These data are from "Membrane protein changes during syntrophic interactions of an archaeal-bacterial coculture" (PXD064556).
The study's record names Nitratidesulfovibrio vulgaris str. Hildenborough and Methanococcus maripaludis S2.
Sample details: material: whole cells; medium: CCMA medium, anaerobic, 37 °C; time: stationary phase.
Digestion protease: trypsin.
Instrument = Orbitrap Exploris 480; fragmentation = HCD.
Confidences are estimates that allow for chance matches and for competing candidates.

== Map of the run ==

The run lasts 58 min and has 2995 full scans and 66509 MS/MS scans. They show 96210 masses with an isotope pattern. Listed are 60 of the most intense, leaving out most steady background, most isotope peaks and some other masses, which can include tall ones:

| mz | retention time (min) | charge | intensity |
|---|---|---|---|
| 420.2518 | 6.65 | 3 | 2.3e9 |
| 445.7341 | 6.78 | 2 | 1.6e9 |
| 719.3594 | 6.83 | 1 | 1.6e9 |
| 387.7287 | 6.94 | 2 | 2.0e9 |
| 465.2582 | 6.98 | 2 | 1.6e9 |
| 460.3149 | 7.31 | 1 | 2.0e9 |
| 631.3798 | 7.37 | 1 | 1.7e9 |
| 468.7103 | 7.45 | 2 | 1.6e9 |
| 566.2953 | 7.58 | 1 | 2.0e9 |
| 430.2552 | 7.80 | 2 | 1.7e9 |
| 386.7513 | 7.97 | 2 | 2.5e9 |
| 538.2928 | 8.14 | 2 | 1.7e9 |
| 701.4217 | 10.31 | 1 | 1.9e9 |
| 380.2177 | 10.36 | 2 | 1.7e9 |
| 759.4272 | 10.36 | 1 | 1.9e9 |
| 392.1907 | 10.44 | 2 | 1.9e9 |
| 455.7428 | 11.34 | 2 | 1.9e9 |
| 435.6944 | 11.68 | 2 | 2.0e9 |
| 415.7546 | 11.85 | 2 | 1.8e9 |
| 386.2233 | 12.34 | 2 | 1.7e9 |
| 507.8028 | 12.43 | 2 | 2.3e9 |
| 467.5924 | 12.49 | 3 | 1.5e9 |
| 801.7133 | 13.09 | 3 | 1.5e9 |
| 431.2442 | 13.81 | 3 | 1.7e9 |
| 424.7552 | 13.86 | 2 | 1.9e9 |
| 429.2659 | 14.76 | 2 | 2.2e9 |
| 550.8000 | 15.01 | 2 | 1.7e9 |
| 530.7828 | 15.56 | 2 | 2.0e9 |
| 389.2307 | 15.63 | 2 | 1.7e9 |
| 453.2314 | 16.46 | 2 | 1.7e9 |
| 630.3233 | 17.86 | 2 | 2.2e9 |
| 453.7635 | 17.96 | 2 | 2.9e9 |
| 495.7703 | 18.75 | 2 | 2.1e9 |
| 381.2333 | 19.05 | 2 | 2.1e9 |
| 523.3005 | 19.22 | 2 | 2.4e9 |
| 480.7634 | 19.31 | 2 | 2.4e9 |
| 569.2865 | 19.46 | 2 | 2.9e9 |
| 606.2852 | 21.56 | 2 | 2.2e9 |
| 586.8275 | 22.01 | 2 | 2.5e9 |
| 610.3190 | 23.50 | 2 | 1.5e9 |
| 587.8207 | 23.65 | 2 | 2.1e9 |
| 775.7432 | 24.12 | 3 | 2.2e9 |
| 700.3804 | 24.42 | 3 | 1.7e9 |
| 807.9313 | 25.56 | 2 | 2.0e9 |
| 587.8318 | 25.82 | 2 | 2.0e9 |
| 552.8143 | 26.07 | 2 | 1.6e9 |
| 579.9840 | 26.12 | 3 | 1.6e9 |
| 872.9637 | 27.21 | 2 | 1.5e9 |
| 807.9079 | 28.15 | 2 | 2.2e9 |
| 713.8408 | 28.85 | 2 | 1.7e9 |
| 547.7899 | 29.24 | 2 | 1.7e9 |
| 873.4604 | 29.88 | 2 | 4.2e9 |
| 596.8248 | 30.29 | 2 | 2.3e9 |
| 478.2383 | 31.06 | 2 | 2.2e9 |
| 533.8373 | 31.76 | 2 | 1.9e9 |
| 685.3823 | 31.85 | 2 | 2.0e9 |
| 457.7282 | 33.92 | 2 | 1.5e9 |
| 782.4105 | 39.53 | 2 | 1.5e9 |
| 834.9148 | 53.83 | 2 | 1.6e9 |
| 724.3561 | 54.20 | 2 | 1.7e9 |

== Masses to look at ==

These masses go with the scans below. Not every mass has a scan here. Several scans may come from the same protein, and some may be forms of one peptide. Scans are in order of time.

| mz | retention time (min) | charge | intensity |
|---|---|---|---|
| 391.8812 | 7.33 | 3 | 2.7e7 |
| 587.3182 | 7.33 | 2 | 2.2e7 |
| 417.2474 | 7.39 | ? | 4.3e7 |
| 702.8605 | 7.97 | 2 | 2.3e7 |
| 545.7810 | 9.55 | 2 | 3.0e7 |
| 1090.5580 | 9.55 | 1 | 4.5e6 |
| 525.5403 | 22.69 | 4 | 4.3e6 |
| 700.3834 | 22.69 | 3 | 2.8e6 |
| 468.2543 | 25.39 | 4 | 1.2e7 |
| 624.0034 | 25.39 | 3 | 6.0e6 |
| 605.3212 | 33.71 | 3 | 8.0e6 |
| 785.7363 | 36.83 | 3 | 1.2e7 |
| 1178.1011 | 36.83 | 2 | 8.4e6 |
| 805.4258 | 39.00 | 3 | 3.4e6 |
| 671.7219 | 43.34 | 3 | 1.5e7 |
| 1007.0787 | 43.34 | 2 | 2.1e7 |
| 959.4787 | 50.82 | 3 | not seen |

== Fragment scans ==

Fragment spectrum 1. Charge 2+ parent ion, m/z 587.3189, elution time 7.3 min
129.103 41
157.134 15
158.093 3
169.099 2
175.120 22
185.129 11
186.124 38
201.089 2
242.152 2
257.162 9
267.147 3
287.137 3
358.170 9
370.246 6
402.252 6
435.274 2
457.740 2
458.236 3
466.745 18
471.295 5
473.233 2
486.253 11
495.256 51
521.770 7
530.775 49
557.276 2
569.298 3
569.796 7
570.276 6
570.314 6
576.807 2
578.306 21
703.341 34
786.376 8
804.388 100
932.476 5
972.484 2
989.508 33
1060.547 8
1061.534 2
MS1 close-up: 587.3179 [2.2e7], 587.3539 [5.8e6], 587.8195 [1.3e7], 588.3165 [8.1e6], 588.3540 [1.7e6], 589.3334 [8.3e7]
Annotated peaks: a2 = 157.134, y1-NH3 = 158.093, y1 = 175.120, b2 = 185.129, int GK = 186.124, b3 = 242.152, y2-NH3 = 257.162, b4 = 370.246, y3 = 402.252, y8-H2O²⁺ = 457.740, y8-NH3²⁺ = 458.236, y8²⁺ = 466.745, b5 = 471.295, y9-H2O²⁺ = 486.253, y9²⁺ = 495.256, y10-H2O²⁺ = 521.770, y10²⁺ = 530.775, b6-NH3 = 569.298, prec-H2O²⁺ = 578.306, y6 = 703.341, y7-H2O = 786.376, y7 = 804.388, y8 = 932.476, y9-NH3 = 972.484, y9 = 989.508, y10 = 1060.547
Candidates:
1. LAGKTDGEQVR | almost certain
Protein: Methyl-accepting chemotaxis protein (DVU_0935, Q72DJ4, Nitratidesulfovibrio vulgaris)

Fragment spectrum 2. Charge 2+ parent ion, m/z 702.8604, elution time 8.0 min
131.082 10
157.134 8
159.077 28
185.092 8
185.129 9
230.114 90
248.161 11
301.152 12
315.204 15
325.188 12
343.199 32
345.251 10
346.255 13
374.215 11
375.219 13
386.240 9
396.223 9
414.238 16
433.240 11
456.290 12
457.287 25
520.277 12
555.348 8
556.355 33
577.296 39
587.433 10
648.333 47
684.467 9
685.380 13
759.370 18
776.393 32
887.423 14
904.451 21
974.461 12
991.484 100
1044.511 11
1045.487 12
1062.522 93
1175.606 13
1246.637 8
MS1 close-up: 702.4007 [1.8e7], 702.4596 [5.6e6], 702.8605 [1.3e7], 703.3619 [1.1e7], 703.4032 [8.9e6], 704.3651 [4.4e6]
Annotated peaks: a2 = 131.082, int AL-CO = 157.134, b2 = 159.077, int AL = 185.129, b3 = 230.114, y2 = 248.161, a4 = 315.204, b4-H2O = 325.188, b4 = 343.199, a5 = 386.240, b5-H2O = 396.223, b5 = 414.238, y4 = 433.240, y5 = 520.277, y6 = 577.296, y7 = 648.333, y8-NH3 = 759.370, y8 = 776.393, y9-NH3 = 887.423, y9 = 904.451, y10-NH3 = 974.461, y10 = 991.484, y11-H2O = 1044.511, y11-NH3 = 1045.487, y11 = 1062.522, y12 = 1175.606, y13 = 1246.637
Candidates:
1. SAALASQQAGSGQTK | almost certain
Protein: Methyl-accepting chemotaxis protein (DVU_0935, Q72DJ4, Nitratidesulfovibrio vulgaris)

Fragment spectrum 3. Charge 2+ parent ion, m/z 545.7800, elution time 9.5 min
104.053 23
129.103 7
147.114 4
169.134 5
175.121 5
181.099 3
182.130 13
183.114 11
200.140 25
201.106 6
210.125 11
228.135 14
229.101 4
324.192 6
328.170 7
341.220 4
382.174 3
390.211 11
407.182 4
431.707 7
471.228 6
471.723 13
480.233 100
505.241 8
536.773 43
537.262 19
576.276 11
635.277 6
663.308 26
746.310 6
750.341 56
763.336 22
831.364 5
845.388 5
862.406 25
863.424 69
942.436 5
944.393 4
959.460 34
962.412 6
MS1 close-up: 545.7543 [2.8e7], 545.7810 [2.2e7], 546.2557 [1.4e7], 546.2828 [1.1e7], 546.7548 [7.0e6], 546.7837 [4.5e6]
Annotated peaks: y1 = 175.121, a2 = 200.140, b2-H2O = 210.125, b2 = 228.135, b3-NH3 = 324.192, b3 = 341.220, y3 = 390.211, y4 = 505.241, prec-H2O²⁺ = 536.773, prec-NH3²⁺ = 537.262, y5 = 576.276, y6 = 663.308, y7 = 750.341, y8 = 863.424
Candidates:
1. QVLSSADSQR | almost certain
Protein: Methyl-accepting chemotaxis protein (DVU_0935, Q72DJ4, Nitratidesulfovibrio vulgaris)

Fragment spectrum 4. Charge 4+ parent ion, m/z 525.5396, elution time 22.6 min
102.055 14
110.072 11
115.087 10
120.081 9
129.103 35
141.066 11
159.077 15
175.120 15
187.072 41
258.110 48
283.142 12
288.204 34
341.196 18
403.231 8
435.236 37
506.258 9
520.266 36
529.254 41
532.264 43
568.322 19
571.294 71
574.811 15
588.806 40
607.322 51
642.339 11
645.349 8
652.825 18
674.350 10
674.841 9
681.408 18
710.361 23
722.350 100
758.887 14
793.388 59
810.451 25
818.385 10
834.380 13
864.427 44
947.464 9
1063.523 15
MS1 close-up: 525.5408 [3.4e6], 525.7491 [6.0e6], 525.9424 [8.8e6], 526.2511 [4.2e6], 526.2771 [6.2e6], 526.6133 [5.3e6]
Annotated peaks: imm(E) = 102.055, imm(H) = 110.072, y1-H2O = 129.103, y3 = 341.196, b9²⁺ = 532.264, y5 = 568.322, b10²⁺ = 588.806, b11²⁺ = 645.349, y6 = 681.408, y7 = 810.451, b9 = 1063.523
Candidates:
1. TKQGRYEAEIIELNIHGK | highly likely
Protein: Methyl-accepting chemotaxis protein (DVU_0935, Q72DJ4, Nitratidesulfovibrio vulgaris)
Probably mixed in: ADAADGFDIR (2+, m/z 525.75): y1 = 175.120, b2 = 187.072, b3 = 258.110, y2 = 288.204, y3 = 403.231, y5 = 607.322, y6 = 722.350, y7 = 793.388, y8 = 864.427

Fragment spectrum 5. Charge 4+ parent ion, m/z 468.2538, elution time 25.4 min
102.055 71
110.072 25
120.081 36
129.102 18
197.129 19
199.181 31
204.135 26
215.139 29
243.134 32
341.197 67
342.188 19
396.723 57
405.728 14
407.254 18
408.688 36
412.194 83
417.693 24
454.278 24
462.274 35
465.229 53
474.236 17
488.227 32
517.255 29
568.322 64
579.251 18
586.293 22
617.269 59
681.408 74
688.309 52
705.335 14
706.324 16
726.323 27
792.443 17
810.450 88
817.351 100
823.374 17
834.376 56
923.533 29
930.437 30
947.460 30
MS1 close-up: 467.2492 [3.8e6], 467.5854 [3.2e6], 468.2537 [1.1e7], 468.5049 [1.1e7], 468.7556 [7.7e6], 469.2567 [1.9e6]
Against scan 4, the neutral mass is about 229.14 Da lighter. The peaks in common include that scan's y3, y5, y6 and y7. Moved by the same mass, divided by the ion's charge: that scan's b9 to 834.376 (b7 here), b9²⁺ to 417.693 (b7²⁺ here), b10²⁺ to 474.236 (b8²⁺ here).
Annotated peaks: imm(E) = 102.055, imm(H) = 110.072, y1-H2O = 129.102, y2 = 204.135, int EI-CO = 215.139, int EI = 243.134, y3 = 341.197, b3 = 342.188, y7-H2O²⁺ = 396.723, y7²⁺ = 405.728, b7-H2O²⁺ = 408.688, b7²⁺ = 417.693, y4 = 454.278, y8²⁺ = 462.274, b8-H2O²⁺ = 465.229, b8²⁺ = 474.236, b4-NH3 = 488.227, y5 = 568.322, b10-H2O²⁺ = 586.293, b5-NH3 = 617.269, y6 = 681.408, b6-NH3 = 688.309, b6 = 705.335, y7-H2O = 792.443, y7 = 810.450, b7-NH3 = 817.351, b7 = 834.376, y8 = 923.533, b8-NH3 = 930.437, b8 = 947.460
Candidates:
1. QGRYEAEIIELNIHGK | almost certain
Protein: Methyl-accepting chemotaxis protein (DVU_0935, Q72DJ4, Nitratidesulfovibrio vulgaris)

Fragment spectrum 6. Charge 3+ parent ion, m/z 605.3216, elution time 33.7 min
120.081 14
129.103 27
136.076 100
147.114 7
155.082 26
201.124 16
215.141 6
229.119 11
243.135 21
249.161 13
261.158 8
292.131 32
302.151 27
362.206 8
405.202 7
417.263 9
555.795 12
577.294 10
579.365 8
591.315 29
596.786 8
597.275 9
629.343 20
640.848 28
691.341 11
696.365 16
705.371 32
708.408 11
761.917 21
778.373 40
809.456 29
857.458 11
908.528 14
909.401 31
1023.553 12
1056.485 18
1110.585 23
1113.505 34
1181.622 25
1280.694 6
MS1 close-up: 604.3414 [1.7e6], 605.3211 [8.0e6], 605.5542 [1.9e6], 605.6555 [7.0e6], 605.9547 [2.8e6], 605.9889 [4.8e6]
Annotated peaks: y1-H2O = 129.103, imm(Y) = 136.076, y1 = 147.114, int VT = 201.124, int LE-CO = 215.141, int EV = 229.119, int LE = 243.135, b3 = 292.131, y9²⁺ = 555.795, y4 = 579.365, y10²⁺ = 591.315, y11²⁺ = 640.848, y12-H2O²⁺ = 696.365, y12²⁺ = 705.371, y5 = 708.408, y13²⁺ = 761.917, y6 = 809.456, y7 = 908.528, y8 = 1023.553, y9 = 1110.585, y10 = 1181.622, y11 = 1280.694
Candidates:
1. AGYLEVASDVTELYRK | almost certain
Protein: Methyl-accepting chemotaxis protein (DVU_0935, Q72DJ4, Nitratidesulfovibrio vulgaris)

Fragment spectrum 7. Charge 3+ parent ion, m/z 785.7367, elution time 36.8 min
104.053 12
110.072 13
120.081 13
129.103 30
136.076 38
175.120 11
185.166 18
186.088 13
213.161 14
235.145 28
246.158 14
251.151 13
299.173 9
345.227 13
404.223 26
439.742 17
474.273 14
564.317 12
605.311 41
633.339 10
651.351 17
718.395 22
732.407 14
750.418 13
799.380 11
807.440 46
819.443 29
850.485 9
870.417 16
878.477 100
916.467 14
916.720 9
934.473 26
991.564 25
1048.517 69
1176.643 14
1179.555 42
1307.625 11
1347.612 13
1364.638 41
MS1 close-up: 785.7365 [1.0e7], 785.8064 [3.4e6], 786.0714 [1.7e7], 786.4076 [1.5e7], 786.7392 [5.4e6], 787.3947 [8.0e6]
Annotated peaks: imm(M) = 104.053, imm(H) = 110.072, y1 = 175.120, int GQ = 186.088, y2 = 246.158, b2 = 251.151, int IGQ = 299.173, y3 = 345.227, b8²⁺ = 404.223, b9²⁺ = 439.742, y4 = 474.273, b5 = 564.317, y5 = 605.311, b6-H2O = 633.339, b6 = 651.351, y6 = 718.395, b7-H2O = 732.407, b7 = 750.418, b8 = 807.440, y7 = 819.443, a9 = 850.485, b9 = 878.477, y8-H2O = 916.467, y8 = 934.473, b10 = 991.564, y9 = 1048.517, b12 = 1176.643, y10 = 1179.555, y11 = 1307.625, y12-NH3 = 1347.612, y12 = 1364.638
Candidates:
1. HLIAESVGAIGQMNDTIMEVAR | almost certain
Protein: Methyl-accepting chemotaxis protein (DVU_0935, Q72DJ4, Nitratidesulfovibrio vulgaris)

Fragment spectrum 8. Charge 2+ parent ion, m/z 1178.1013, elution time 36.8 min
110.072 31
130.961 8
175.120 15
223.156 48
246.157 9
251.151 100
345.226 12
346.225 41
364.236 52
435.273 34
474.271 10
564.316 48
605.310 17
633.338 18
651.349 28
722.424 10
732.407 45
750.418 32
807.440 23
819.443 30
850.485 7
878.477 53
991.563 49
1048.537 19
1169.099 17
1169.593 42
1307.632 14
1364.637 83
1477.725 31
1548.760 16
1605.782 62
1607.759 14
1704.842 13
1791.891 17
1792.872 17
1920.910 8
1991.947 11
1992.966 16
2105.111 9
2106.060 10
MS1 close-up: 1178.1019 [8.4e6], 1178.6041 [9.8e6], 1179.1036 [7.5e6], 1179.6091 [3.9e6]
The same neutral mass as scan 7, in a different charge state and at about the same time. The peaks in common include that scan's b10, y1, y2, y3, y4, y5, y7 and y12.
Annotated peaks: imm(H) = 110.072, y1 = 175.120, a2 = 223.156, y2 = 246.157, b2 = 251.151, y3 = 345.226, b3-H2O = 346.225, b3 = 364.236, b4 = 435.273, y4 = 474.271, b5 = 564.316, y5 = 605.310, b6-H2O = 633.338, b6 = 651.349, a7 = 722.424, b7-H2O = 732.407, b7 = 750.418, b8 = 807.440, y7 = 819.443, a9 = 850.485, b9 = 878.477, b10 = 991.563, prec-H2O²⁺ = 1169.099, prec-NH3²⁺ = 1169.593, y12 = 1364.637, y13 = 1477.725, y14 = 1548.760, y15 = 1605.782, y16 = 1704.842, y17 = 1791.891, y18 = 1920.910, y19 = 1991.947, b19-H2O = 1992.966
Candidates:
1. HLIAESVGAIGQMNDTIMEVAR | almost certain
Protein: Methyl-accepting chemotaxis protein (DVU_0935, Q72DJ4, Nitratidesulfovibrio vulgaris)

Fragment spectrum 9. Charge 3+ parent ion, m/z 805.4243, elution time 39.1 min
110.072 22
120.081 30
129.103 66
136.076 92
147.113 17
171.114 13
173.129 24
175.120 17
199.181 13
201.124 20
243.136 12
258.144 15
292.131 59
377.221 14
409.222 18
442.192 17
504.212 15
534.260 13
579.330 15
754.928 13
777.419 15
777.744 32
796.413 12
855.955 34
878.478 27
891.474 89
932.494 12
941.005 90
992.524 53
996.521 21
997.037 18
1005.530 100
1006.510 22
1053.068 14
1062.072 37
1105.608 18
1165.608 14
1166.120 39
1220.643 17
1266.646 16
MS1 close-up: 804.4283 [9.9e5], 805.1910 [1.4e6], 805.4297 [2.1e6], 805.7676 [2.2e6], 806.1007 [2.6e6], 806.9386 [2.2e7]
Compared with scan 6, this peptide measures about 600.31 Da heavier. Shared peaks include that scan's b3 and y1. Moved by the same mass, divided by the ion's charge: that scan's y9²⁺ to 855.955 (y14²⁺ here), y10²⁺ to 891.474 (y15²⁺ here), y11²⁺ to 941.005 (y16²⁺ here), y12²⁺ to 1005.530 (y17²⁺ here), y13²⁺ to 1062.072 (y18²⁺ here).
Annotated peaks: y1-H2O = 129.103, imm(Y) = 136.076, y1 = 147.113, int VA = 171.114, int VT-CO = 173.129, int VT = 201.124, int LE = 243.136, b3 = 292.131, b5 = 534.260, y12²⁺ = 754.928, y14²⁺ = 855.955, y15²⁺ = 891.474, y16-NH3²⁺ = 932.494, y16²⁺ = 941.005, y17-H2O²⁺ = 996.521, y17²⁺ = 1005.530, y18-H2O²⁺ = 1053.068, y18²⁺ = 1062.072
Candidates:
1. AGYLEVASDVTELYRKETELK | highly likely
Protein: Methyl-accepting chemotaxis protein (DVU_0935, Q72DJ4, Nitratidesulfovibrio vulgaris)

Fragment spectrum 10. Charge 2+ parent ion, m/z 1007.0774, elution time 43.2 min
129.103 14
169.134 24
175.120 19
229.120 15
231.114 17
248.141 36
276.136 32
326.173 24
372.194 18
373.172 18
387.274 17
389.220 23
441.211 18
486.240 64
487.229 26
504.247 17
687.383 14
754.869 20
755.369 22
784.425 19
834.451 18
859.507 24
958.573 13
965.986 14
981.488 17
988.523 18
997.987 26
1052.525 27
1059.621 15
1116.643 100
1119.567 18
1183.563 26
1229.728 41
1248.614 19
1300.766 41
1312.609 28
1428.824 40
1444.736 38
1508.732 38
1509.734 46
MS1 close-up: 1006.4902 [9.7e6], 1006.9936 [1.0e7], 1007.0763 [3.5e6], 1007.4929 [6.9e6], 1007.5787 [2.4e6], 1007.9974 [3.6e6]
Annotated peaks: y1 = 175.120, int VSDA = 373.172, y3 = 387.274, b8 = 784.425, y8 = 859.507, y9 = 958.573, y10 = 1059.621, y11 = 1116.643, y12 = 1229.728, y13 = 1300.766, y14 = 1428.824
Candidates:
1. IVSDAVQAIGTVSQLSGVLR | highly likely
Protein: Methyl-accepting chemotaxis protein (DVU_0935, Q72DJ4, Nitratidesulfovibrio vulgaris)
Probably mixed in: QFLDPVEMAM[Oxidation]FNADVIR (2+, m/z 1006.49): b2 = 276.136, b3 = 389.220, b4 = 504.247, y6 = 687.383, y7 = 834.451, y8 = 981.488, y9 = 1052.525, y10 = 1183.563, y11 = 1312.609, y13 = 1508.732

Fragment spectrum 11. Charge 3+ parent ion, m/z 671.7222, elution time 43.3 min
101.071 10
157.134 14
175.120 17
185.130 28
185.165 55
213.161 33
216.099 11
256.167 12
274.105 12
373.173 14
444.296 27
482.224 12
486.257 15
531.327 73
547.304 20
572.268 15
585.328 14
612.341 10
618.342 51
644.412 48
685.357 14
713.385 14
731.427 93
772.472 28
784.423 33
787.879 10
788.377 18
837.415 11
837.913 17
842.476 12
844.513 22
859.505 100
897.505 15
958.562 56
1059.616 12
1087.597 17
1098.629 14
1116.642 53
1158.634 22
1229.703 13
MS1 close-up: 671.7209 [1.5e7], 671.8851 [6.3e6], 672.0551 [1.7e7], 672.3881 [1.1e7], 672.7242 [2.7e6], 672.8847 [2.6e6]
Same neutral mass as scan 10, at another charge and at about the same time. Shared peaks include scan 10's b8, y1, y8, y9, y10 and y11.
Annotated peaks: imm(Q) = 101.071, y1 = 175.120, a2 = 185.165, b2 = 213.161, int SQ = 216.099, int SDA = 274.105, int VSDA = 373.173, y4 = 444.296, b5 = 486.257, y5 = 531.327, b6 = 585.328, y6 = 644.412, b7 = 713.385, y7 = 772.472, b8 = 784.423, y8-NH3 = 842.476, y8 = 859.505, b9 = 897.505, y9 = 958.562, y10 = 1059.616, y11-H2O = 1098.629, y11 = 1116.642
Candidates:
1. IVSDAVQAIGTVSQLSGVLR | almost certain
Protein: Methyl-accepting chemotaxis protein (DVU_0935, Q72DJ4, Nitratidesulfovibrio vulgaris)
Probably mixed in: LAAENILAMLQR (2+, m/z 671.88): b2 = 185.130, b3 = 256.167, y4 = 547.304, b6 = 612.341, y5 = 618.342, y6 = 731.427, y7 = 844.513, y9 = 1087.597, y10 = 1158.634

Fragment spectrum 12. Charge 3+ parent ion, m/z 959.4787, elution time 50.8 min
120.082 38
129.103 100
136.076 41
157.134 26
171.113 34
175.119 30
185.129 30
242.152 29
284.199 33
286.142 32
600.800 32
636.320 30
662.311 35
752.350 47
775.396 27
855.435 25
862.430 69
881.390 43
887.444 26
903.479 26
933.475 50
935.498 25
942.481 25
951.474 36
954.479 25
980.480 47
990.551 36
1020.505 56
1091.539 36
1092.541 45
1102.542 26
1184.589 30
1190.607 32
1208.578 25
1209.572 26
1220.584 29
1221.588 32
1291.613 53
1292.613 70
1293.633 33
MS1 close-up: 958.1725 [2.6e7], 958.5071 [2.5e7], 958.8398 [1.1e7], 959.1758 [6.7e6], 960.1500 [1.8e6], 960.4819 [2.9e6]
Annotated peaks: y1 = 175.119, y5 = 662.311, y6 = 775.396, y7 = 862.430, y8 = 933.475, b9-H2O = 954.479, y9 = 1020.505, y10 = 1091.539, y10 13C = 1092.541, y11 = 1220.584, y11 13C = 1221.588, y12 = 1291.613, y12 13C = 1292.613
Candidates:
1. MQAVNTEVVEVASQVAEASASIEEQTR | highly likely
Protein: Methyl-accepting chemotaxis protein (DVU_0935, Q72DJ4, Nitratidesulfovibrio vulgaris)

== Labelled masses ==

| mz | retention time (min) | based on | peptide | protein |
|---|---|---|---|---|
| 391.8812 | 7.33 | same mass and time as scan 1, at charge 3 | LAGKTDGEQVR | Methyl-accepting chemotaxis protein (Q72DJ4) |
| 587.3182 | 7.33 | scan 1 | LAGKTDGEQVR | Methyl-accepting chemotaxis protein (Q72DJ4) |
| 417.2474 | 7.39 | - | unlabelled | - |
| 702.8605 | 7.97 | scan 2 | SAALASQQAGSGQTK | Methyl-accepting chemotaxis protein (Q72DJ4) |
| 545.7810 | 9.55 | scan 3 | QVLSSADSQR | Methyl-accepting chemotaxis protein (Q72DJ4) |
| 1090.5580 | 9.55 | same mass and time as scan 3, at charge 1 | QVLSSADSQR | Methyl-accepting chemotaxis protein (Q72DJ4) |
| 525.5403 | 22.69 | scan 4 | TKQGRYEAEIIELNIHGK | Methyl-accepting chemotaxis protein (Q72DJ4) |
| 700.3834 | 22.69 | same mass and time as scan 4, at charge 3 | TKQGRYEAEIIELNIHGK | Methyl-accepting chemotaxis protein (Q72DJ4) |
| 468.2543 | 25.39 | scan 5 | QGRYEAEIIELNIHGK | Methyl-accepting chemotaxis protein (Q72DJ4) |
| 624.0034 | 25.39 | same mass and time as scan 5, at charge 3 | QGRYEAEIIELNIHGK | Methyl-accepting chemotaxis protein (Q72DJ4) |
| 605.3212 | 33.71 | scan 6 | AGYLEVASDVTELYRK | Methyl-accepting chemotaxis protein (Q72DJ4) |
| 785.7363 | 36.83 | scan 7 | HLIAESVGAIGQMNDTIMEVAR | Methyl-accepting chemotaxis protein (Q72DJ4) |
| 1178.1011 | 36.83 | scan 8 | HLIAESVGAIGQMNDTIMEVAR | Methyl-accepting chemotaxis protein (Q72DJ4) |
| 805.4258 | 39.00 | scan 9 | AGYLEVASDVTELYRKETELK | Methyl-accepting chemotaxis protein (Q72DJ4) |
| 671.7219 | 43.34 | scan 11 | IVSDAVQAIGTVSQLSGVLR | Methyl-accepting chemotaxis protein (Q72DJ4) |
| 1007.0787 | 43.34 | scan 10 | IVSDAVQAIGTVSQLSGVLR | Methyl-accepting chemotaxis protein (Q72DJ4) |
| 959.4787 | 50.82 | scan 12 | MQAVNTEVVEVASQVAEASASIEEQTR | Methyl-accepting chemotaxis protein (Q72DJ4) |

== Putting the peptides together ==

- Scans 1, 2, 3, 4, 5, 6, 7, 8, 9, 10, 11 and 12: 10 peptides of Methyl-accepting chemotaxis protein (DVU_0935, Q72DJ4, Nitratidesulfovibrio vulgaris). These scans cover residues 458-468, 493-510, 529-549, 555-628 and 635-654 of its 834 residues.